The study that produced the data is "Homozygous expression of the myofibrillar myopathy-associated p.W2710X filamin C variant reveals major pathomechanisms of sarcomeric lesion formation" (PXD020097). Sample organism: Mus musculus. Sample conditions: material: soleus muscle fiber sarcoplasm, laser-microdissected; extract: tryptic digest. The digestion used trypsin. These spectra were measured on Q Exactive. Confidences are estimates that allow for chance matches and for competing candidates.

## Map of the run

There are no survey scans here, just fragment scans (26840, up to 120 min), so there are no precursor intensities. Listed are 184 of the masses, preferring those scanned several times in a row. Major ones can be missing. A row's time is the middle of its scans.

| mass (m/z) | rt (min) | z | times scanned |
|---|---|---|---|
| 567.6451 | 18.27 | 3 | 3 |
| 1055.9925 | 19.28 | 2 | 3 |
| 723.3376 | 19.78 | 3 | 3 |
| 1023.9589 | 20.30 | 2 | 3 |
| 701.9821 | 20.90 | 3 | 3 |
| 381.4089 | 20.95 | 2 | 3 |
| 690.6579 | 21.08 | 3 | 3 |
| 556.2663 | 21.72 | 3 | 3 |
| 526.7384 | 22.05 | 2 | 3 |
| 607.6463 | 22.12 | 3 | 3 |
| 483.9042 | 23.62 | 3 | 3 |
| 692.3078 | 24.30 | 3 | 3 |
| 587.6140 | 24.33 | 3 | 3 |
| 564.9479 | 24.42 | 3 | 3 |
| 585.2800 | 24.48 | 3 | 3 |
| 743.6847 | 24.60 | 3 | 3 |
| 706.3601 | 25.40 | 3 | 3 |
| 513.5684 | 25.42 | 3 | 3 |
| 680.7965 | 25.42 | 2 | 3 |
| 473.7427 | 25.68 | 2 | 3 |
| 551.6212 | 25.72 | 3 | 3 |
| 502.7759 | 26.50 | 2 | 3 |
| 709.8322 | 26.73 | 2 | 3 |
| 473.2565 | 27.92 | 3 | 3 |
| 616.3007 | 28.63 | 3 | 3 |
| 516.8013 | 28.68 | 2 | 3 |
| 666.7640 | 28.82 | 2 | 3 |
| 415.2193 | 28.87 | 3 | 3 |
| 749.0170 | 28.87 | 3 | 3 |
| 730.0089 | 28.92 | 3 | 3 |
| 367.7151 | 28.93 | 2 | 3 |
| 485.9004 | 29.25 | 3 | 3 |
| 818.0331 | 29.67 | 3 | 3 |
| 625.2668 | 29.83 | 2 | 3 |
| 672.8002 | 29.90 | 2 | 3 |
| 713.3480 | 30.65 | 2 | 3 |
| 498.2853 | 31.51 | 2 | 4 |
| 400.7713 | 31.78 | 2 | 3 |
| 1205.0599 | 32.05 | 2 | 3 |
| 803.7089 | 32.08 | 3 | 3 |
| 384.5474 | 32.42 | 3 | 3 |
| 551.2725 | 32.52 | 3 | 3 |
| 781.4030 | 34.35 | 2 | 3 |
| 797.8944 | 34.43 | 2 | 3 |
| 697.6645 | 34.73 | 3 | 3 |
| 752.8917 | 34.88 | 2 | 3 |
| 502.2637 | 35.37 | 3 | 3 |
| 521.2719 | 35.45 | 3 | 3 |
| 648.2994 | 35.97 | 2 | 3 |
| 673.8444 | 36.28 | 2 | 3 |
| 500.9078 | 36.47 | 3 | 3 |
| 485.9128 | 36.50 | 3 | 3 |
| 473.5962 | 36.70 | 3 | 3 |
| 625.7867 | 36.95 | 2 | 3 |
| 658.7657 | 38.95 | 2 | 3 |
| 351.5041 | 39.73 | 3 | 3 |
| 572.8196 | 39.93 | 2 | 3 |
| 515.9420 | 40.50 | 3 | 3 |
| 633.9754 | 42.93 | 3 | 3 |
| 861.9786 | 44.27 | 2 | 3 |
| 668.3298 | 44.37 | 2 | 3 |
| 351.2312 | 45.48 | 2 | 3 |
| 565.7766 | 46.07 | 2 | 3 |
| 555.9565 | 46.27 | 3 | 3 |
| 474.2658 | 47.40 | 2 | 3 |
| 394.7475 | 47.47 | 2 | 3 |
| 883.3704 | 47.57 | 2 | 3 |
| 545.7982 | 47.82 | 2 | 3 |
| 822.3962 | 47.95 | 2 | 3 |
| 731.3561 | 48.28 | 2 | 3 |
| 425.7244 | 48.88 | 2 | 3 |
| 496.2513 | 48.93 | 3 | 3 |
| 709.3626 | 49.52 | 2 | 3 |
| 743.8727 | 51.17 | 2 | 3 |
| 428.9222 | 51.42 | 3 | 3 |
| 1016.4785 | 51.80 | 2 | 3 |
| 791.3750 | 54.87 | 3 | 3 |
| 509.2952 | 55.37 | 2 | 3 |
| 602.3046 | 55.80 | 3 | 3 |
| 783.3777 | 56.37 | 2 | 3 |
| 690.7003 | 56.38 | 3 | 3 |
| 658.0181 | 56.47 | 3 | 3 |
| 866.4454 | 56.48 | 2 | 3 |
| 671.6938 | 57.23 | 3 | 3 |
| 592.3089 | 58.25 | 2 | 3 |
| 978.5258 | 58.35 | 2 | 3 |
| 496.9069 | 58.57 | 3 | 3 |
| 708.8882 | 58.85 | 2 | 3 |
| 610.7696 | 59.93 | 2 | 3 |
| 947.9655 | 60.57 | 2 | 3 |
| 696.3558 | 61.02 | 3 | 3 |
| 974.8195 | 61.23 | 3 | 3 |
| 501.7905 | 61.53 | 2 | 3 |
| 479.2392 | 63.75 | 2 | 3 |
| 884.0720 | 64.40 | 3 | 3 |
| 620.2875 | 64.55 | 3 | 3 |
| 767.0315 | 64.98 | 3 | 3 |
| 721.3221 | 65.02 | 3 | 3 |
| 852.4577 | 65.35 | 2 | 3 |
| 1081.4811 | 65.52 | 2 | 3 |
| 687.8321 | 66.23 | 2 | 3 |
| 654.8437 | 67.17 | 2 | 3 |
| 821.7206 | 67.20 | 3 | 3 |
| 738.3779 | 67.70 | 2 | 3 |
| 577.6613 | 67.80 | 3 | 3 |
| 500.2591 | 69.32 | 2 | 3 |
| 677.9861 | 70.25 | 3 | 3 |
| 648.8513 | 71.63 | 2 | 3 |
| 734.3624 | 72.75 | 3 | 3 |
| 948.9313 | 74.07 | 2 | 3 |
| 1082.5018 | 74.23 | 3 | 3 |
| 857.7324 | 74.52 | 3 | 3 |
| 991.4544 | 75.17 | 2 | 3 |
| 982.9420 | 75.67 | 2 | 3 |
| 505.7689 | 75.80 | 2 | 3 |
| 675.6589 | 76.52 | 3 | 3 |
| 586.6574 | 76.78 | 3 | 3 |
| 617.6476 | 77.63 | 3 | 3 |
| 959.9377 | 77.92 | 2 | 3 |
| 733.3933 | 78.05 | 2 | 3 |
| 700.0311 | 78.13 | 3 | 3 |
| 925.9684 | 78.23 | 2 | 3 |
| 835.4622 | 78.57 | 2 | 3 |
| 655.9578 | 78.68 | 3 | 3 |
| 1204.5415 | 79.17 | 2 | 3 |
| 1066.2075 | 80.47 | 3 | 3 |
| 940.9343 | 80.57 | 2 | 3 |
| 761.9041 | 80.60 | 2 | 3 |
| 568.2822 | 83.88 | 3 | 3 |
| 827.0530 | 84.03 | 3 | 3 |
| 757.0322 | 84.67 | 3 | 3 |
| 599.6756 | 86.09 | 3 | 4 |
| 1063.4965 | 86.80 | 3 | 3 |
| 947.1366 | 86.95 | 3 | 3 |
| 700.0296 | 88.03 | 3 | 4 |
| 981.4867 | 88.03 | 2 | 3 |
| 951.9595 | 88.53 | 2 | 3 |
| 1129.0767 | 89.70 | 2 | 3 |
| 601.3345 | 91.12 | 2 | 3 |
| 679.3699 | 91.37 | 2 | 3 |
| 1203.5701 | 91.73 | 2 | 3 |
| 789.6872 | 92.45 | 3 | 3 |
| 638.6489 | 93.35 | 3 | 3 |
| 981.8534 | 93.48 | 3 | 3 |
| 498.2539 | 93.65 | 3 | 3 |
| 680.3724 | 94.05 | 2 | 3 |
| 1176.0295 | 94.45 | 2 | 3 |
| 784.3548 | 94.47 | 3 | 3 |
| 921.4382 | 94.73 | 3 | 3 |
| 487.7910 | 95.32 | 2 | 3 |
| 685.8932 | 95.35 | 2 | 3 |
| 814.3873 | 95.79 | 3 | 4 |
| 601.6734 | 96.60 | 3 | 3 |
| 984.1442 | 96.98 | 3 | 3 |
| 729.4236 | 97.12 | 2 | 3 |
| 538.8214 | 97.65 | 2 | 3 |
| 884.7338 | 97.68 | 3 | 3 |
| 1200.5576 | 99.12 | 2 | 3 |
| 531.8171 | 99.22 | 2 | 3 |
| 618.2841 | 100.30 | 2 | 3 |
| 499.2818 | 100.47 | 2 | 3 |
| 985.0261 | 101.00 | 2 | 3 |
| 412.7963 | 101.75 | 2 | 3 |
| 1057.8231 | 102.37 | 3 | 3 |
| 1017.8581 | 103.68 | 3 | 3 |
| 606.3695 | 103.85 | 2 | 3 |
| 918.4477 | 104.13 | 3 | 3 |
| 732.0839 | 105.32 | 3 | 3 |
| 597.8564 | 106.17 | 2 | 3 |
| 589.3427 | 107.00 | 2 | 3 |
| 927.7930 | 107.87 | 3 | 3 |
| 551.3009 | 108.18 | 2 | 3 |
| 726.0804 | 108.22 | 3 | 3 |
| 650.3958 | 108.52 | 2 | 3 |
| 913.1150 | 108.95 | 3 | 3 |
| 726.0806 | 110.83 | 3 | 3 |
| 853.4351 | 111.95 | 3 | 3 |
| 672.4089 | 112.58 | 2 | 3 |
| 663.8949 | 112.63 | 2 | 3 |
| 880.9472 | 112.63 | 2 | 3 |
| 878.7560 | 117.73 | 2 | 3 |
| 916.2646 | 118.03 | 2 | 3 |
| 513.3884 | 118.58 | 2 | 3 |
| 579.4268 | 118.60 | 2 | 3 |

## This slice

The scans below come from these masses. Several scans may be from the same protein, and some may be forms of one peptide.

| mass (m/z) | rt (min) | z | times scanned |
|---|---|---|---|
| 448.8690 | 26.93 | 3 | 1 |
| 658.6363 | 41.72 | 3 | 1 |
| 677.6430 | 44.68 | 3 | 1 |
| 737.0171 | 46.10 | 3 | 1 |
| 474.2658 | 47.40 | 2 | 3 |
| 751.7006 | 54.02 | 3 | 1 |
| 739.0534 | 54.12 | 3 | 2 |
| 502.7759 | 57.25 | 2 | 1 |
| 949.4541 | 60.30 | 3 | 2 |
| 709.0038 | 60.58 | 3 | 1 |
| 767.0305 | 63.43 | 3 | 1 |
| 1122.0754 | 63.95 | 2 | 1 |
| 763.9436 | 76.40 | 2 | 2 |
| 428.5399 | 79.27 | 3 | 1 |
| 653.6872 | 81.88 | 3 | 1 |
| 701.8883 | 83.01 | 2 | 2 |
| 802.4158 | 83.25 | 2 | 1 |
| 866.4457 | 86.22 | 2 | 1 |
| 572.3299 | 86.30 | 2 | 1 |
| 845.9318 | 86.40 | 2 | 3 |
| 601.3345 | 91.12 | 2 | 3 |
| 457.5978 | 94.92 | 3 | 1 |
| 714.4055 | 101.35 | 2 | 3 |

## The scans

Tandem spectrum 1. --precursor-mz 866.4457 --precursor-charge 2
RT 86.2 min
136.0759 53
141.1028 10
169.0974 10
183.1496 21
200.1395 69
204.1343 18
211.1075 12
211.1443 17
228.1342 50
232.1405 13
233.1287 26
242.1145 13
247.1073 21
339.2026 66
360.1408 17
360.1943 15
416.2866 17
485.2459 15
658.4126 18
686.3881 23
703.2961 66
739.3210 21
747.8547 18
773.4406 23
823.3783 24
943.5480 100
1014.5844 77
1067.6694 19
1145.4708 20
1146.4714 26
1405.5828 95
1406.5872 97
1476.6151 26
Fragment annotation: none
Possible identities: no peptide assigned

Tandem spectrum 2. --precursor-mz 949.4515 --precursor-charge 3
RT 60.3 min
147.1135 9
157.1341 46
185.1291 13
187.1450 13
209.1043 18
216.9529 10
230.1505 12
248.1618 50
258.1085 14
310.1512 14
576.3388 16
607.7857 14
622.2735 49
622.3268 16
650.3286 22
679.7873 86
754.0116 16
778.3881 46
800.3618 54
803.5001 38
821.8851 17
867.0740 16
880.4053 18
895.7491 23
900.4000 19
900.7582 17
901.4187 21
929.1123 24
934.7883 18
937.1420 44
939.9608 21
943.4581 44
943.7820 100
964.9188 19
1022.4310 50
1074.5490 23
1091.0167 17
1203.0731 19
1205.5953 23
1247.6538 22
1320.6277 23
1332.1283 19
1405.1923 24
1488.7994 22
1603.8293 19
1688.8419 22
Fragment annotation: 147.1135: y1 | 157.1341: a2 | 185.1291: b2 | 209.1043: int(AH) | 230.1505: y2-H2O | 248.1618: y2 | 258.1085: int(QE) | 576.3388: y5 | 622.2735: b11^2 | 650.3286: b6 | 679.7873: b12^2 | 778.3881: b7 | 800.3618: b14^2 | 803.5001: y7 | 900.4000: b16^2 | 943.4581: precursor-H2O^3 | 943.7820: precursor-NH3^3 | 964.9188: b17^2 | 1022.4310: b18^2 | 1203.0731: y21^2 | 1247.6538: y11 | 1488.7994: y13 | 1603.8293: y14
Possible identities:
1. ALQEAHQQALDDLQAEEDKVNTLTK, carrying a calcium ion in place of two protons (+37.947 Da) at an undetermined site (90%)
Protein: Myosin-7 (Myh7, Q91Z83) (or a close relative)

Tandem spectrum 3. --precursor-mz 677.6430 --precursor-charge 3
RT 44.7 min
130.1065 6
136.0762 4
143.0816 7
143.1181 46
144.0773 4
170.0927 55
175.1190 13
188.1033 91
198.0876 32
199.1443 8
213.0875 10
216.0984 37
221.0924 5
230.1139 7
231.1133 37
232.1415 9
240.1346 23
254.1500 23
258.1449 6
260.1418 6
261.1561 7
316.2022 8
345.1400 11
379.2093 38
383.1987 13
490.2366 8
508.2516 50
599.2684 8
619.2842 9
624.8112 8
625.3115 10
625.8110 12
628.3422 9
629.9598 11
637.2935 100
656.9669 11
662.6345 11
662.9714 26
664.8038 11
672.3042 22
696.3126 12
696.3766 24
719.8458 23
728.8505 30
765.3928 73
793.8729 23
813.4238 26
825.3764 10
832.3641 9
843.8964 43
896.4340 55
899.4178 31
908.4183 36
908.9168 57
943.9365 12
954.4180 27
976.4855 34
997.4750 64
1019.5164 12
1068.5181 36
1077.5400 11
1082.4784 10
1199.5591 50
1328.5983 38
Fragment annotation: 175.1190: y1 | 188.1033: a2 | 198.0876: b2-H2O | 216.0984: b2 | 232.1415: y2 | 240.1346: int(EK-H2O) | 258.1449: int(EK) | 260.1418: int(MK) | 345.1400: b3 | 379.2093: y3 | 383.1987: y6^2 | 490.2366: y4-H2O | 508.2516: y4 | 619.2842: y5-H2O | 637.2935: y5 | 664.8038: y11^2 | 719.8458: y12-H2O^2 | 728.8505: y12^2 | 765.3928: y6 | 832.3641: b7 | 843.8964: y14^2 | 896.4340: y7 | 899.4178: y15-H2O^2 | 908.4183: y15^2 | 908.9168: y15^2 13C | 943.9365: y16^2 | 997.4750: y8 | 1068.5181: y9 | 1199.5591: y10 | 1328.5983: y11
Possible identities:
1. (+57.02)-SAETEKEMATMKEEFGR (90%)
Protein: Myosin-7 (Myh7, Q91Z83)

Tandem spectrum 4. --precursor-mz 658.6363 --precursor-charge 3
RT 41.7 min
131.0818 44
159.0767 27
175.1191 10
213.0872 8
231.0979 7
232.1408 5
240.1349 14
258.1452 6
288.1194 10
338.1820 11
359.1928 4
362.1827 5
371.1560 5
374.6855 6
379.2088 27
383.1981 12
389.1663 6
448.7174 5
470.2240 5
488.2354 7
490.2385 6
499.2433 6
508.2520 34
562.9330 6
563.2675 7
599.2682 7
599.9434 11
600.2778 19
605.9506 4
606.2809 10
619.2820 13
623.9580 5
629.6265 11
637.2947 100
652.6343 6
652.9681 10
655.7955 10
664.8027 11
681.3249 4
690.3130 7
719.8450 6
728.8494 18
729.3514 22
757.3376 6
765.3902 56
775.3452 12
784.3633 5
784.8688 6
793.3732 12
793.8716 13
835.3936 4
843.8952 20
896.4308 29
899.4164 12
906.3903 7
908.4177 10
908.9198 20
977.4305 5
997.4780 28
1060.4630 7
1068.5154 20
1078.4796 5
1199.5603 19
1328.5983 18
Relative to scan 3, the neutral mass is about 57.02 Da lighter. Recurring here: that scan's y8, y9, y10, y11, y11^2, y12^2, y14^2 and y15^2. Shifted by that mass: that scan's b2 to 159.0767, b3 to 288.1194, b7 to 775.3452.
Fragment annotation: 131.0818: a2 | 159.0767: b2 | 175.1191: y1 | 213.0872: int(ET-H2O) | 231.0979: int(ET) | 232.1408: y2 | 240.1349: int(EK-H2O) | 258.1452: int(EK) | 288.1194: b3 | 359.1928: int(TEK) | 362.1827: y3-NH3 | 371.1560: b4-H2O | 374.6855: y6-NH3^2 | 379.2088: y3 | 383.1981: y6^2 | 389.1663: b4 | 448.7174: y7^2 | 488.2354: int(ETEK) | 490.2385: y4-H2O | 499.2433: y8^2 | 508.2520: y4 | 562.9330: y14^3 | 563.2675: y14^3 13C | 600.2778: y10^2 | 605.9506: y15^3 | 619.2820: y5-H2O | 629.6265: y16^3 | 637.2947: y5 | 652.6343: precursor-H2O^3 | 652.9681: precursor-NH3^3 | 655.7955: y11-H2O^2 | 664.8027: y11^2 | 719.8450: y12-H2O^2 | 728.8494: y12^2 | 729.3514: y12^2 13C | 757.3376: b7-H2O | 765.3902: y6 | 775.3452: b7 | 784.3633: y13-H2O^2 | 784.8688: y13-H2O^2 13C | 793.3732: y13^2 | 793.8716: y13^2 13C | 843.8952: y14^2 | 896.4308: y7 | 899.4164: y15-H2O^2 | 906.3903: b8 | 908.4177: y15^2 | 908.9198: y15^2 13C | 977.4305: b9 | 997.4780: y8 | 1060.4630: b10-H2O | 1068.5154: y9 | 1078.4796: b10 | 1199.5603: y10 | 1328.5983: y11
Possible identities:
1. SAETEKEMATMKEEFGR (99%)
Protein: Myosin-7 (Myh7, Q91Z83)

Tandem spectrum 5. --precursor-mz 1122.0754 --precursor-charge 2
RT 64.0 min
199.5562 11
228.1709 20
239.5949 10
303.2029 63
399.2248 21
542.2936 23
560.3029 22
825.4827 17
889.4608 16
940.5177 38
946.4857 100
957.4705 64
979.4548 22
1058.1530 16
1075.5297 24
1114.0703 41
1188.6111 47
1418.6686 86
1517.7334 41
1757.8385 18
Fragment annotation: 228.1709: b2 | 303.2029: y2 | 542.2936: y4-H2O | 560.3029: y4 | 825.4827: b7 | 889.4608: y7 | 940.5177: b8 | 946.4857: y8 | 1075.5297: y9 | 1188.6111: y10 | 1418.6686: y12 | 1517.7334: y13
Possible identities:
1. VKLEQQVDDLEGSLEQEK(+27.99)K (90%)
Protein: Myosin-7 (Myh7, Q91Z83) (or a close relative)

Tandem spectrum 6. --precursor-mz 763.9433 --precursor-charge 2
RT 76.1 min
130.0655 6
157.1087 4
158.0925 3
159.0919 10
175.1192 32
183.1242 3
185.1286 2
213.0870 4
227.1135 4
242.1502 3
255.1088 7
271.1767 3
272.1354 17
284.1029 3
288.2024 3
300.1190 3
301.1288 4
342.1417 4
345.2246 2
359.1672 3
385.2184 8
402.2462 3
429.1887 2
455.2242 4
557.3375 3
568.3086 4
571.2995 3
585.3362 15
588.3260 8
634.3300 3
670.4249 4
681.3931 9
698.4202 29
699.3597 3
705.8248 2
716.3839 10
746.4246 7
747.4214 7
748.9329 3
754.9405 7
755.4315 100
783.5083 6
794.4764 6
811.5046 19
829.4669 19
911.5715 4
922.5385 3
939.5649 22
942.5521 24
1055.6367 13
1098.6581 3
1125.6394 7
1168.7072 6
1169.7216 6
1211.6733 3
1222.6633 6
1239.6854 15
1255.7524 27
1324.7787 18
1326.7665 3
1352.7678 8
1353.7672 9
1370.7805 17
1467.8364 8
Fragment annotation: 157.1087: y1-H2O | 158.0925: y1-NH3 | 159.0919: imm W | 175.1192: y1 | 242.1502: int(IQ) | 255.1088: b2-NH3 | 271.1767: y2-NH3 | 272.1354: b2 | 288.2024: y2 | 301.1288: int(WN) | 342.1417: b3-NH3 | 359.1672: b3 | 385.2184: y3-NH3 | 402.2462: y3 | 429.1887: int(QWN) | 455.2242: b4-NH3 | 557.3375: a5 | 568.3086: b5-NH3 | 571.2995: y4-NH3 | 585.3362: b5 | 588.3260: y4 | 670.4249: a6 | 681.3931: b6-NH3 | 698.4202: b6 | 699.3597: y5-NH3 | 716.3839: y5 | 754.9405: precursor-H2O^2 | 755.4315: precursor-NH3^2 | 783.5083: a7 | 794.4764: b7-NH3 | 811.5046: b7 | 829.4669: y6 | 911.5715: a8 | 922.5385: b8-NH3 | 939.5649: b8 | 942.5521: y7 | 1055.6367: y8 | 1125.6394: b9 | 1222.6633: b10-NH3 | 1239.6854: b10 | 1255.7524: y10 | 1324.7787: a11 | 1352.7678: b11 | 1353.7672: b11 13C | 1370.7805: y11
Possible identities:
1. RDSLLIIQWNIR (99%)
Protein: Myosin-7 (Myh7, Q91Z83)

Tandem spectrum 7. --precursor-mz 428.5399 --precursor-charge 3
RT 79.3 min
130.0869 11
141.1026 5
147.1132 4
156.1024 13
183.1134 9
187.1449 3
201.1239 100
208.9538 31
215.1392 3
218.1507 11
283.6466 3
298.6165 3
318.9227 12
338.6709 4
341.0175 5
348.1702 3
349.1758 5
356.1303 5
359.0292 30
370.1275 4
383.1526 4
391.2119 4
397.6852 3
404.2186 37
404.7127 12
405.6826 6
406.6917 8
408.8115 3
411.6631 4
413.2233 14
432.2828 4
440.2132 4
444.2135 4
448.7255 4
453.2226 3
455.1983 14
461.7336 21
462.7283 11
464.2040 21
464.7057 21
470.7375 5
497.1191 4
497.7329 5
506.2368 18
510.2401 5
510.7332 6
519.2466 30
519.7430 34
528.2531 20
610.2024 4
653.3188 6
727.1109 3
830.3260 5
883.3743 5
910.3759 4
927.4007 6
Fragment annotation: 130.0869: y1-NH3 | 147.1132: y1 | 201.1239: a2 | 218.1507: y2 | 432.2828: y4 | 461.7336: y8-H2O^2 | 470.7375: y8^2 | 497.1191: b4 | 519.2466: y9-H2O^2 | 519.7430: y9-NH3^2 | 528.2531: y9^2 | 610.2024: b5
Possible identities:
1. DIDDLELTLAK with a calcium ion in place of two protons (+37.947 Da); the site is not settled (90%)
Protein: Myosin-7 (Myh7, Q91Z83) (or a close relative)

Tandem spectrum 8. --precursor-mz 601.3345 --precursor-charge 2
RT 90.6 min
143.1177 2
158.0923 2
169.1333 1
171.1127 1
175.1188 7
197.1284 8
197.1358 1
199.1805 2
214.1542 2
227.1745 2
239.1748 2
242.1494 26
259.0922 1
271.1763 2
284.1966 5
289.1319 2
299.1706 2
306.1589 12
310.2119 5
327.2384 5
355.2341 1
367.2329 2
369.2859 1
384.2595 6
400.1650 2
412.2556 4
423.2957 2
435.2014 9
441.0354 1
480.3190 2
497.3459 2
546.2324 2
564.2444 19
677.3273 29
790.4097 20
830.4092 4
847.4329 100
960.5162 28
Fragment annotation: 143.1177: int(GL-CO) | 158.0923: y1-NH3 | 171.1127: int(GL) | 175.1188: y1 | 199.1805: int(LL-CO) | 214.1542: a3 | 227.1745: int(LL) | 242.1494: b3 | 259.0922: int(EE) | 284.1966: int(GLL) | 289.1319: y2-NH3 | 306.1589: y2 | 327.2384: a4 | 355.2341: b4 | 384.2595: a5 | 412.2556: b5 | 435.2014: y3 | 546.2324: y4-H2O | 564.2444: y4 | 677.3273: y5 | 790.4097: y6 | 830.4092: y7-NH3 | 847.4329: y7 | 960.5162: y8
Possible identities:
1. AGLLGLLEEMR (99%)
Protein: Myosin-7 (Myh7, Q91Z83) (or a close relative)

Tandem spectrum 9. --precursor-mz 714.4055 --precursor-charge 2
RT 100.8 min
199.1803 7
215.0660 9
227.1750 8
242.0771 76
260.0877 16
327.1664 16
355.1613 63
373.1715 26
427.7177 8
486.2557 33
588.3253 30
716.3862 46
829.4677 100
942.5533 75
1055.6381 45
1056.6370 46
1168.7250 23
Compared with scan 6, the neutral mass is about 99.08 Da lighter. Recurring here: that scan's y4, y5, y6, y7 and y8. Shifted by that mass: scan 6's b3 to 260.0877 (b2 here), b5 to 486.2557 (b4 here).
Fragment annotation: 199.1803: int(LL-CO) | 227.1750: int(LL) | 242.0771: b2-H2O | 260.0877: b2 | 355.1613: b3-H2O | 373.1715: b3 | 486.2557: b4 | 588.3253: y4 | 716.3862: y5 | 829.4677: y6 | 942.5533: y7 | 1055.6381: y8 | 1056.6370: y8 13C | 1168.7250: y9
Possible identities:
1. (+57.02)-DSLLIIQWNIR (70%)
2. none of these (30%)
Protein: Myosin-7 (Myh7, Q91Z83), if the peptide is right

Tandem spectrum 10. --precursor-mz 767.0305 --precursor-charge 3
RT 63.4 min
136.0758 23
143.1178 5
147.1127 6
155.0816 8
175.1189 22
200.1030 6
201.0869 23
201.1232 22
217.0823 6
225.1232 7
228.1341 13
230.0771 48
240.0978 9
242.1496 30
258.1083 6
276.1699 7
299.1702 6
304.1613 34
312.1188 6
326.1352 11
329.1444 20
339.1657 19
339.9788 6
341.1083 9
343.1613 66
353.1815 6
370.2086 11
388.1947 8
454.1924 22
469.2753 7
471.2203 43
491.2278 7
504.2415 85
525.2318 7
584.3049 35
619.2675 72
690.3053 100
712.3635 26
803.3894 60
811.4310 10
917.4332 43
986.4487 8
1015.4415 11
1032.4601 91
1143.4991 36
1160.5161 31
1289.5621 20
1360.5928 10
Fragment annotation: 175.1189: y1 | 200.1030: int(QA) | 201.0869: int(AE) | 228.1341: int(QV) | 230.0771: b2 | 240.0978: int(EQ-H2O) | 242.1496: int(LQ) | 258.1083: int(EQ) | 299.1702: int(VQA) | 304.1613: y2 | 326.1352: b3-NH3 | 329.1444: int(QAE) | 343.1613: b3 | 370.2086: int(QLQ) | 454.1924: b4-NH3 | 469.2753: int(QLQV) | 471.2203: b4 | 504.2415: y4 | 584.3049: b5 | 619.2675: y5 | 690.3053: y6 | 712.3635: b6 | 803.3894: y7 | 811.4310: b7 | 917.4332: y8 | 1015.4415: y9-NH3 | 1032.4601: y9 | 1143.4991: y10-NH3 | 1160.5161: y10 | 1289.5621: y11 | 1360.5928: y12
Possible identities:
1. NDLQLQVQAEQDNLADAEER (99%)
Protein: Myosin-7 (Myh7, Q91Z83)

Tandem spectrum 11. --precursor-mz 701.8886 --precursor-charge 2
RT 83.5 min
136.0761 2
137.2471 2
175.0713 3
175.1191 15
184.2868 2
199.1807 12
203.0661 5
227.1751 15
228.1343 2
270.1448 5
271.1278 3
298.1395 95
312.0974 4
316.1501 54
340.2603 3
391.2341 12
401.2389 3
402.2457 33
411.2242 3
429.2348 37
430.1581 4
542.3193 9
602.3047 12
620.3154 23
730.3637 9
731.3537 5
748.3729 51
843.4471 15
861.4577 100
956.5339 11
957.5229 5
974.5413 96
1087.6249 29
Fragment annotation: 175.0713: a2 | 175.1191: y1 | 199.1807: int(LL-CO) | 203.0661: b2 | 227.1751: int(LL) | 228.1343: int(NI) | 298.1395: b3-H2O | 316.1501: b3 | 340.2603: int(LLI) | 401.2389: a4 | 402.2457: y3 | 411.2242: b4-H2O | 429.2348: b4 | 542.3193: b5 | 602.3047: y4-H2O | 620.3154: y4 | 731.3537: y5-NH3 | 748.3729: y5 | 861.4577: y6 | 957.5229: y7-NH3 | 974.5413: y7 | 1087.6249: y8
Possible identities:
1. DSLLIIQW(+31.99)NIR (90%)
Protein: Myosin-7 (Myh7, Q91Z83)

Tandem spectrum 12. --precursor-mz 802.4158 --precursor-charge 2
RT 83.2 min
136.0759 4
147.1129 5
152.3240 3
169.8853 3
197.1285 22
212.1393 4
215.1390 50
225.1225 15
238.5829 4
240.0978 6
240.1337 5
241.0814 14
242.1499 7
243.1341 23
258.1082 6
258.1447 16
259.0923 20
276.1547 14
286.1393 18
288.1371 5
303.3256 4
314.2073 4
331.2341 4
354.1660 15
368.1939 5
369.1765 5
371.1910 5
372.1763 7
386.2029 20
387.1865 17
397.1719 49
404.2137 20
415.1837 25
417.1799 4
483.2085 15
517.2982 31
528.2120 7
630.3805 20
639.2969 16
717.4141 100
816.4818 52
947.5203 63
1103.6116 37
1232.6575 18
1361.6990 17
Fragment annotation: 147.1129: y1 | 215.1390: a2 | 225.1225: b2-H2O | 240.0978: int(QE-H2O) | 241.0814: int(EE-H2O) | 242.1499: int(LQ) | 243.1341: b2 | 258.1082: int(QE) | 258.1447: y2-H2O | 259.0923: int(EE) | 276.1547: y2 | 286.1393: int(EK(+27.99)) | 288.1371: int(K(+27.99)M) | 314.2073: int(SLL) | 354.1660: b3-H2O | 371.1910: int(LQE) | 372.1763: b3 | 386.2029: y3-H2O | 387.1865: y3-NH3 | 397.1719: int(EEK(+27.99)-H2O) | 404.2137: y3 | 415.1837: int(EEK(+27.99)) | 417.1799: int(EK(+27.99)M) | 483.2085: b4-H2O | 517.2982: y4 | 630.3805: y5 | 639.2969: b5-H2O | 717.4141: y6 | 816.4818: y7 | 947.5203: y8 | 1103.6116: y9 | 1232.6575: y10 | 1361.6990: y11
Possible identities:
1. ELEEK(+27.99)MVSLLQEK (90%)
Protein: Myosin-7 (Myh7, Q91Z83) (or a close relative)

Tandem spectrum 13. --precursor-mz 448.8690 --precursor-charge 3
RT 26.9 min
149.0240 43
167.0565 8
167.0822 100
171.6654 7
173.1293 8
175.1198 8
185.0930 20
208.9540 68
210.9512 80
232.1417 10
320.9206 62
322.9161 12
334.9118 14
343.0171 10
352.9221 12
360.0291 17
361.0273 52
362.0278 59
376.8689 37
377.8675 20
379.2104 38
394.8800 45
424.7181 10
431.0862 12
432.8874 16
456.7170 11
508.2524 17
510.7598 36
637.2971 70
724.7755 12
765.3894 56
Against scan 4, this peptide measures about 629.30 Da lighter. Recurring here: scan 4's y1, y2, y3, y4, y5 and y6.
Fragment annotation: 175.1198: y1 | 232.1417: y2 | 379.2104: y3 | 424.7181: y7-CH4SO^2 | 456.7170: y7^2 | 508.2524: y4 | 637.2971: y5 | 765.3894: y6
Possible identities:
1. EMATM(+15.99)KEEFGR (90%)
2. EM(+15.99)ATMKEEFGR (5%)
Same sequence; the site is what is uncertain.
Protein: Myosin-7 (Myh7, Q91Z83)

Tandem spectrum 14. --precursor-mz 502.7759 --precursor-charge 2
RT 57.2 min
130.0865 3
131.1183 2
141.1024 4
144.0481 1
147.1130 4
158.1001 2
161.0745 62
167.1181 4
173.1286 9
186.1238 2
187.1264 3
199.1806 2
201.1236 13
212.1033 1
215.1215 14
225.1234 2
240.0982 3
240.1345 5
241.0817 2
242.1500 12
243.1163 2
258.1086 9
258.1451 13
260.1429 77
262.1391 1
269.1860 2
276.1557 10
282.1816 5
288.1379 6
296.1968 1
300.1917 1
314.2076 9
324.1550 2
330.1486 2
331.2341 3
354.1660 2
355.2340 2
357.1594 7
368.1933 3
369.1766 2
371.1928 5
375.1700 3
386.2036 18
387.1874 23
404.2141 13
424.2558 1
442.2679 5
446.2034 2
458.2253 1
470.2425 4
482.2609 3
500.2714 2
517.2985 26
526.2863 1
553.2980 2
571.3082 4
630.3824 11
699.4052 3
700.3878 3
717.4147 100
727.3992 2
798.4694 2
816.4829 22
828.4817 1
Relative to scan 12, the neutral mass is about 599.28 Da lighter. The peaks in common include scan 12's y1, y2, y3, y4, y5, y6 and y7.
Fragment annotation: 130.0865: y1-NH3 | 147.1130: y1 | 161.0745: a1 | 173.1286: int(SL-CO) | 201.1236: int(SL) | 240.0982: int(QE-H2O) | 242.1500: int(LQ) | 258.1086: int(QE) | 258.1451: y2-H2O | 260.1429: a2 | 276.1557: y2 | 282.1816: int(VSL-H2O) | 288.1379: b2 | 296.1968: int(SLL-H2O) | 300.1917: int(VSL) | 314.2076: int(SLL) | 355.2340: int(LLQ) | 357.1594: b3-H2O | 371.1928: int(LQE) | 375.1700: b3 | 386.2036: y3-H2O | 387.1874: y3-NH3 | 404.2141: y3 | 442.2679: int(SLLQ) | 470.2425: b4-H2O | 500.2714: y4-NH3 | 517.2985: y4 | 630.3824: y5 | 699.4052: y6-H2O | 700.3878: y6-NH3 | 717.4147: y6 | 798.4694: y7-H2O | 816.4829: y7
Possible identities:
1. (+57.02)-MVSLLQEK (80%)
2. M(+57.02)VSLLQEK (5%)
Same sequence; the site is what is uncertain.
Protein: Myosin-7 (Myh7, Q91Z83) (or a close relative)

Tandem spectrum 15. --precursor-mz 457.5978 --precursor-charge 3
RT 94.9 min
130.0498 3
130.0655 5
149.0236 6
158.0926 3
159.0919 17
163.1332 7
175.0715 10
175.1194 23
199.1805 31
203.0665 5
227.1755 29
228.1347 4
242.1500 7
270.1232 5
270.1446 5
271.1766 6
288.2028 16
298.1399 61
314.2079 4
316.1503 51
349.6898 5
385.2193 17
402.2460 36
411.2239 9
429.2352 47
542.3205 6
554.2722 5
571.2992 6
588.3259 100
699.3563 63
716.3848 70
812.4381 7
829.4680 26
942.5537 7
Against scan 11, this peptide measures about 31.99 Da lighter. Shared peaks include scan 11's b2, b3, b4, b5, y1 and y3. Moved by the same mass: scan 11's y4 to 588.3259, y5 to 716.3848, y6 to 829.4680, y7 to 942.5537.
Fragment annotation: 158.0926: y1-NH3 | 159.0919: imm W | 175.0715: a2 | 175.1194: y1 | 199.1805: int(LL-CO) | 203.0665: b2 | 227.1755: int(LL) | 228.1347: int(NI) | 242.1500: int(IQ) | 271.1766: y2-NH3 | 288.2028: y2 | 298.1399: b3-H2O | 314.2079: int(SLL) | 316.1503: b3 | 385.2193: y3-NH3 | 402.2460: y3 | 411.2239: b4-H2O | 429.2352: b4 | 542.3205: b5 | 571.2992: y4-NH3 | 588.3259: y4 | 699.3563: y5-NH3 | 716.3848: y5 | 812.4381: y6-NH3 | 829.4680: y6 | 942.5537: y7
Possible identities:
1. DSLLIIQWNIR (99%)
Protein: Myosin-7 (Myh7, Q91Z83)

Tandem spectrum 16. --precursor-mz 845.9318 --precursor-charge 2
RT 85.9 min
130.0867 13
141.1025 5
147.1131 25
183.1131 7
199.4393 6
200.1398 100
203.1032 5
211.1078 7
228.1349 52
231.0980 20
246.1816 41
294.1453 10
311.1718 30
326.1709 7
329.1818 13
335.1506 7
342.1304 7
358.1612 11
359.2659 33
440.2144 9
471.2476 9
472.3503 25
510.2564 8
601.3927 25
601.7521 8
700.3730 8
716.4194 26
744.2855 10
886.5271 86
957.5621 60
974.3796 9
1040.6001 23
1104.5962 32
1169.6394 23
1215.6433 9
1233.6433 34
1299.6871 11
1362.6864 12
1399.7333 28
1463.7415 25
Fragment annotation: 130.0867: y1-NH3 | 147.1131: y1 | 200.1398: a2 | 203.1032: int(TE-CO) | 211.1078: b2-NH3 | 228.1349: b2 | 231.0980: int(TE) | 246.1816: y2 | 311.1718: b3-H2O | 329.1818: b3 | 358.1612: int(LDE) | 359.2659: y3 | 440.2144: b4-H2O | 471.2476: int(LDEI) | 472.3503: y4 | 601.3927: y5 | 716.4194: y6 | 886.5271: y8 | 957.5621: y9 | 1040.6001: y10-CH4SO | 1104.5962: y10 | 1169.6394: y11-CH4SO | 1233.6433: y11 | 1362.6864: y12 | 1399.7333: y13-CH4SO | 1463.7415: y13
Possible identities:
1. NLTEEM(+15.99)AGLDEIIVK (99%)
Protein: Myosin-7 (Myh7, Q91Z83)

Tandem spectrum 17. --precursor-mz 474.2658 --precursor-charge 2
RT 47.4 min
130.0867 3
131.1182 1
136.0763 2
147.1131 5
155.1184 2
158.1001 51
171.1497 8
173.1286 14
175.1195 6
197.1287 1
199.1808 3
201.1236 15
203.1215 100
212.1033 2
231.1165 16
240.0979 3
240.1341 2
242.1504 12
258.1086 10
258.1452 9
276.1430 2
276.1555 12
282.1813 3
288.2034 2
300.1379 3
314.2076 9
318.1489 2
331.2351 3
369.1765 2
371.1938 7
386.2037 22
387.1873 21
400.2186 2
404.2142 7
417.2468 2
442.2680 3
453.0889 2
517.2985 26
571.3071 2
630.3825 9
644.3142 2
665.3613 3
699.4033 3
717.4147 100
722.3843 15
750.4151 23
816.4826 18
Compared with scan 12, this peptide measures about 656.30 Da lighter. Recurring here: scan 12's y1, y2, y3, y4, y5, y6 and y7.
Fragment annotation: 130.0867: y1-NH3 | 147.1131: y1 | 173.1286: int(SL-CO) | 201.1236: int(SL) | 203.1215: a2 | 231.1165: b2 | 240.0979: int(QE-H2O) | 242.1504: int(LQ) | 258.1086: int(QE) | 258.1452: y2-H2O | 276.1555: y2 | 300.1379: b3-H2O | 314.2076: int(SLL) | 318.1489: b3 | 371.1938: int(LQE) | 386.2037: y3-H2O | 387.1873: y3-NH3 | 404.2142: y3 | 442.2680: int(SLLQ) | 517.2985: y4 | 630.3825: y5 | 699.4033: y6-H2O | 717.4147: y6 | 816.4826: y7
Possible identities:
1. MVSLLQEK (99%)
Protein: Myosin-7 (Myh7, Q91Z83) (or a close relative)

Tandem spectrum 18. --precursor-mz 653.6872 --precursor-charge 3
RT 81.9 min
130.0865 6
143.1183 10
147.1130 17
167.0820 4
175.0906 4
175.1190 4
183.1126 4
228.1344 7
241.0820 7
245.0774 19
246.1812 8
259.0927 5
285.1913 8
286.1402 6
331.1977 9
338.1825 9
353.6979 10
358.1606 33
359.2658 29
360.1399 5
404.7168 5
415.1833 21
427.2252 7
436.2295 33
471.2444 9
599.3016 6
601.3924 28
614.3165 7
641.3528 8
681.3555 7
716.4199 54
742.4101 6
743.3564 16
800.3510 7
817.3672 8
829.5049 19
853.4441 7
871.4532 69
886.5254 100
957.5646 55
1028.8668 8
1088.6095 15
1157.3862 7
Relative to scan 16, the neutral mass is about 268.19 Da heavier. Recurring here: scan 16's y1, y2, y3, y5, y6, y8 and y9.
Fragment annotation: 130.0865: y1-NH3 | 147.1130: y1 | 228.1344: int(NL) | 241.0820: int(EE-H2O) | 245.0774: int(DE) | 246.1812: y2 | 259.0927: int(EE) | 285.1913: b2 | 286.1402: int(GLD) | 358.1606: int(LDE) | 359.2658: y3 | 360.1399: int(TEE) | 415.1833: int(GLDE) | 427.2252: b7-H2O^2 | 436.2295: b7^2 | 471.2444: int(LDEI) | 601.3924: y5 | 716.4199: y6 | 742.4101: b6 | 829.5049: y7 | 853.4441: b7-H2O | 871.4532: b7 | 886.5254: y8 | 957.5646: y9 | 1088.6095: y10
Possible identities:
1. (+57.02)-VKNLTEEMAGLDEIIVK (65%)
2. VK(+57.02)NLTEEMAGLDEIIVK (5%)
3. none of these (30%)
Same sequence; the site is what is uncertain.
Protein: Myosin-7 (Myh7, Q91Z83), if the peptide is right

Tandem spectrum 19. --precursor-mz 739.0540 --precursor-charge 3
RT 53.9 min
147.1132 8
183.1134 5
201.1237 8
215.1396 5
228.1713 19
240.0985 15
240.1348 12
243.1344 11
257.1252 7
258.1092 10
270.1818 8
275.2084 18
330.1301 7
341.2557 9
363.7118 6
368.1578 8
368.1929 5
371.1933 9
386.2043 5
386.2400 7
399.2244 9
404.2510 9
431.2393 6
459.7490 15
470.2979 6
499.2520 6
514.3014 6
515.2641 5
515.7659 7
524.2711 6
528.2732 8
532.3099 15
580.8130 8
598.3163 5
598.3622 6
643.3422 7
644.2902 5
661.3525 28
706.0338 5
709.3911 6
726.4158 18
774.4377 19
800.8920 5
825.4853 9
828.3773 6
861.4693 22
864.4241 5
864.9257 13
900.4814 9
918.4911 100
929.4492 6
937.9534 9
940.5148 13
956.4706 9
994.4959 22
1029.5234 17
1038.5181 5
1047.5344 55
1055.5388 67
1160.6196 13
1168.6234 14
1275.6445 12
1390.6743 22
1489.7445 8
Relative to scan 5, this peptide measures about 28.00 Da lighter. Recurring here: that scan's b2, b7 and b8. Shifted by that mass: scan 5's y2 to 275.2084, y4 to 532.3099, y7 to 861.4693, y8 to 918.4911, y9 to 1047.5344.
Fragment annotation: 147.1132: y1 | 183.1134: int(SL-H2O) | 201.1237: int(SL) | 215.1396: int(LE-CO) | 228.1713: b2 | 240.0985: int(EQ-H2O) | 243.1344: int(LE) | 257.1252: int(QQ) | 258.1092: int(EQ) | 275.2084: y2 | 330.1301: int(VDD) | 341.2557: b3 | 363.7118: b6^2 | 368.1929: int(QEK-H2O) | 371.1933: int(LEQ) | 386.2043: int(QEK) | 386.2400: y3-H2O | 404.2510: y3 | 431.2393: y7^2 | 459.7490: y8^2 | 470.2979: b4 | 499.2520: int(LEQQ) | 514.3014: y4-H2O | 515.2641: y9-H2O^2 | 524.2711: y9^2 | 528.2732: b9^2 | 532.3099: y4 | 580.8130: y10^2 | 598.3622: b5 | 643.3422: y5-H2O | 661.3525: y5 | 706.0338: y18^3 | 709.3911: b6-NH3 | 726.4158: b6 | 774.4377: y6 | 800.8920: y14-NH3^2 | 825.4853: b7 | 861.4693: y7 | 864.4241: y15-H2O^2 | 864.9257: y15-NH3^2 | 900.4814: y8-H2O | 918.4911: y8 | 929.4492: y16-NH3^2 | 937.9534: y16^2 | 940.5148: b8 | 994.4959: y17^2 | 1029.5234: y9-H2O | 1038.5181: b9-NH3 | 1047.5344: y9 | 1055.5388: b9 | 1160.6196: y10 | 1168.6234: b10 | 1275.6445: y11 | 1390.6743: y12 | 1489.7445: y13
Possible identities:
1. VKLEQQVDDLEGSLEQEKK (99%)
Protein: Myosin-7 (Myh7, Q91Z83) (or a close relative)

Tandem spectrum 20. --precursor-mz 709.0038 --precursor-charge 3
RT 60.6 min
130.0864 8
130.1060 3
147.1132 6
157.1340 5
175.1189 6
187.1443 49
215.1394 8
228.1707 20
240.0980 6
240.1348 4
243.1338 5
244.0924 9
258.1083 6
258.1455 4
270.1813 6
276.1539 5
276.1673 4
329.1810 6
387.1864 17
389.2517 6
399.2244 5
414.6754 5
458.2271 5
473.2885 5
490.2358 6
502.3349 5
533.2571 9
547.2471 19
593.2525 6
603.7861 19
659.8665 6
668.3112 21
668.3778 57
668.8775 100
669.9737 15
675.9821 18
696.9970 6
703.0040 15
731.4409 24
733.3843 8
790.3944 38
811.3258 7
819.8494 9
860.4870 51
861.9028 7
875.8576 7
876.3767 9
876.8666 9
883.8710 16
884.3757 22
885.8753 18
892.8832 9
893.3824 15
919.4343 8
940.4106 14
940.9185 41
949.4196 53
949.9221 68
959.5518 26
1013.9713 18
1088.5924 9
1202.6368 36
Relative to scan 19, the neutral mass is about 90.15 Da lighter. Shared peaks include that scan's b2 and y1. Shifted by that mass, divided by the ion's charge: that scan's y16^2 to 892.8832 (y15^2 here), y17^2 to 949.4196 (y16^2 here), y18^3 to 675.9821 (y17^3 here).
Fragment annotation: 130.0864: y1-NH3 | 147.1132: y1 | 228.1707: b2 | 258.1455: y2-H2O | 276.1539: y2 | 387.1864: y3-NH3 | 458.2271: int(SLEQ) | 533.2571: y4 | 547.2471: b9^2 | 593.2525: y10^2 | 603.7861: b10^2 | 668.3112: b11^2 | 675.9821: y17^3 | 703.0040: precursor-H2O^3 | 790.3944: y7 | 819.8494: y14-NH3^2 | 883.8710: y15-H2O^2 | 884.3757: y15-NH3^2 | 892.8832: y15^2 | 893.3824: y15^2 13C | 919.4343: y8 | 940.4106: y16-H2O^2 | 940.9185: y16-NH3^2 | 949.4196: y16^2 | 949.9221: y16^2 13C
Possible identities:
1. VKLEQQVDDLEGSLEQEK + a calcium ion in place of two protons (+37.947 Da) (site open) (90%)
Protein: Myosin-7 (Myh7, Q91Z83) (or a close relative)

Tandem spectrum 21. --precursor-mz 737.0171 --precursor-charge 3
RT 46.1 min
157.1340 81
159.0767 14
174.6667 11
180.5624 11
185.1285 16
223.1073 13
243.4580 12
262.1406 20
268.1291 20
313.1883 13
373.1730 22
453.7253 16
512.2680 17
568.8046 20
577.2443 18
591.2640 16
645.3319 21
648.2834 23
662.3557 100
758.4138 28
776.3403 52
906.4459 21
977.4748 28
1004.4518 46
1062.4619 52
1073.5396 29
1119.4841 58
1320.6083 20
Fragment annotation: 157.1340: a2 | 185.1285: b2 | 262.1406: y2 | 313.1883: b3 | 373.1730: y3-H2O | 453.7253: b8^2 | 577.2443: y4 | 648.2834: y5 | 776.3403: y6 | 906.4459: b8 | 977.4748: b9 | 1004.4518: y8 | 1073.5396: b10-NH3 | 1119.4841: y9 | 1320.6083: b12
Possible identities:
1. ALQEAHQQALDDLQAE(+57.02)EDK (60%)
2. ALQEAHQQALDDLQAEE(+57.02)DK (10%)
3. none of these (30%)
Same sequence; the site is what is uncertain.
Protein: Myosin-7 (Myh7, Q91Z83) (or a close relative), if the peptide is right

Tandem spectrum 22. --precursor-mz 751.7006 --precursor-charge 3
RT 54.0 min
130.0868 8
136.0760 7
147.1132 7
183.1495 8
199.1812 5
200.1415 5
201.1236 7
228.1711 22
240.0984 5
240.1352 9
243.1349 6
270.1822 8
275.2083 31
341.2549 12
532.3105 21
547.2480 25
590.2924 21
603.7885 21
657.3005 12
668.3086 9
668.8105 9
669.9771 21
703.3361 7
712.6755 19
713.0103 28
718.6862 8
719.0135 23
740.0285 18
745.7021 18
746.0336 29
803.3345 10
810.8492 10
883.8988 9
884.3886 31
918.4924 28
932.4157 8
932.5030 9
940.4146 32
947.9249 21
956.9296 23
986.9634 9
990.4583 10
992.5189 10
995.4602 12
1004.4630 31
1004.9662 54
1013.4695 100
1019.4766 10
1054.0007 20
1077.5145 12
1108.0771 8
Against scan 19, this peptide measures about 37.94 Da heavier. Recurring here: scan 19's b2, b3, y1, y2, y4 and y8. Moved by the same mass, divided by the ion's charge: scan 19's b9^2 to 547.2480, y16^2 to 956.9296, y17^2 to 1013.4695, y18^3 to 718.6862.
Fragment annotation: 130.0868: y1-NH3 | 147.1132: y1 | 201.1236: int(SL) | 228.1711: b2 | 243.1349: int(LE) | 275.2083: y2 | 341.2549: b3 | 532.3105: y4 | 547.2480: b9^2 | 603.7885: b10^2 | 657.3005: y11^2 | 668.3086: b11^2 | 668.8105: b11^2 13C | 718.6862: y18^3 | 745.7021: precursor-H2O^3 | 746.0336: precursor-NH3^3 | 883.8988: y15-NH3^2 | 918.4924: y8 | 947.9249: y16-H2O^2 | 956.9296: y16^2 | 1004.4630: y17-H2O^2 | 1004.9662: y17-NH3^2 | 1013.4695: y17^2 | 1054.0007: b18^2 | 1077.5145: y18^2
Possible identities:
1. VKLEQQVDDLEGSLEQEKK + a calcium ion in place of two protons (+37.947 Da) (site open) (90%)
Protein: Myosin-7 (Myh7, Q91Z83) (or a close relative)

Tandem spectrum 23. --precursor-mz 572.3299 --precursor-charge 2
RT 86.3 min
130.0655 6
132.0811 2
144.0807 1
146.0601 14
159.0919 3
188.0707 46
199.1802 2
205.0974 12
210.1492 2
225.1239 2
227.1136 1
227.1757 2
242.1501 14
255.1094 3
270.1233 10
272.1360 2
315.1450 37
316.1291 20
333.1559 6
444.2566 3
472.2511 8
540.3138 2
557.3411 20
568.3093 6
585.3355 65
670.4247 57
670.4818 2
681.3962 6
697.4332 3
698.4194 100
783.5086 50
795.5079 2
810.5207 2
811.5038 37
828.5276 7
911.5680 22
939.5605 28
Relative to scan 6, this peptide measures about 383.23 Da lighter. Recurring here: that scan's b2, b5, b6, b7 and b8. Moved by the same mass: scan 6's y4 to 205.0974 (y1 here), y5 to 333.1559 (y2 here).
Fragment annotation: 159.0919: imm W | 199.1802: int(LL-CO) | 205.0974: y1 | 227.1757: int(LL) | 242.1501: int(IQ) | 255.1094: b2-NH3 | 272.1360: b2 | 315.1450: y2-H2O | 316.1291: y2-NH3 | 333.1559: y2 | 444.2566: a4 | 472.2511: b4 | 557.3411: a5 | 568.3093: b5-NH3 | 585.3355: b5 | 670.4247: a6 | 681.3962: b6-NH3 | 698.4194: b6 | 783.5086: a7 | 811.5038: b7 | 911.5680: a8 | 939.5605: b8
Possible identities:
1. RDSLLIIQW (99%)
Protein: Myosin-7 (Myh7, Q91Z83)

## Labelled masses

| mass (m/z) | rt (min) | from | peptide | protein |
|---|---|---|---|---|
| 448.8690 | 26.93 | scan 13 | EMATM(+15.99)KEEFGR (site uncertain) | Myh7 |
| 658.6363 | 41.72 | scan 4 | SAETEKEMATMKEEFGR | Myh7 |
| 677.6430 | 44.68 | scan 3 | (+57.02)-SAETEKEMATMKEEFGR | Myh7 |
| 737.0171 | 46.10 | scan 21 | ALQEAHQQALDDLQAE(+57.02)EDK (uncertain) | Myh7 (or a close relative), if the peptide is right |
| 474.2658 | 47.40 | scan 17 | MVSLLQEK | Myh7 (or a close relative) |
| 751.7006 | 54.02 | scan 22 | VKLEQQVDDLEGSLEQEKK + a calcium ion in place of two protons (+37.947 Da) (site open) | Myh7 (or a close relative) |
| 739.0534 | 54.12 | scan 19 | VKLEQQVDDLEGSLEQEKK | Myh7 (or a close relative) |
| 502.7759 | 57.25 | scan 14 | (+57.02)-MVSLLQEK (site uncertain) | Myh7 (or a close relative) |
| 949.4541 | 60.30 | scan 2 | ALQEAHQQALDDLQAEEDKVNTLTK and a calcium ion in place of two protons (+37.947 Da), position not fixed by the fragments | Myh7 (or a close relative) |
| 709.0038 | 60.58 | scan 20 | VKLEQQVDDLEGSLEQEK with a calcium ion in place of two protons (+37.947 Da); the site is not settled | Myh7 (or a close relative) |
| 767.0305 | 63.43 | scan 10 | NDLQLQVQAEQDNLADAEER | Myh7 |
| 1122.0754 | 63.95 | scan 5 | VKLEQQVDDLEGSLEQEK(+27.99)K | Myh7 (or a close relative) |
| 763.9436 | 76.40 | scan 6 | RDSLLIIQWNIR | Myh7 |
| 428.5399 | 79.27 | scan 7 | DIDDLELTLAK, carrying a calcium ion in place of two protons (+37.947 Da) at an undetermined site | Myh7 (or a close relative) |
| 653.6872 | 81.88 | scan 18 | (+57.02)-VKNLTEEMAGLDEIIVK (uncertain) | Myh7, if the peptide is right |
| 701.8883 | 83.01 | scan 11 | DSLLIIQW(+31.99)NIR | Myh7 |
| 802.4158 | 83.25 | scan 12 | ELEEK(+27.99)MVSLLQEK | Myh7 (or a close relative) |
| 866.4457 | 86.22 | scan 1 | unassigned | - |
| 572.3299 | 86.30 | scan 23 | RDSLLIIQW | Myh7 |
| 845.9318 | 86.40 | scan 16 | NLTEEM(+15.99)AGLDEIIVK | Myh7 |
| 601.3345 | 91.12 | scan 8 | AGLLGLLEEMR | Myh7 (or a close relative) |
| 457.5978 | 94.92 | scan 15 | DSLLIIQWNIR | Myh7 |
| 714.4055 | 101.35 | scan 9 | (+57.02)-DSLLIIQWNIR (uncertain) | Myh7, if the peptide is right |

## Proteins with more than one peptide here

- Scans 2, 3, 4, 5, 6, 7, 8, 10, 11, 12, 13, 14, 15, 16, 17, 19, 20, 22 and 23: 14 peptides of Myosin-7 (Myh7, Q91Z83). These scans cover residues 767-777, 808-819, 842-858, 872-904, 953-963, 977-991, 998-1022 and 1025-1043 of its 1935 residues. 7 of the peptides could also come from a close relative. Scans 9, 18 and 21 may belong here too.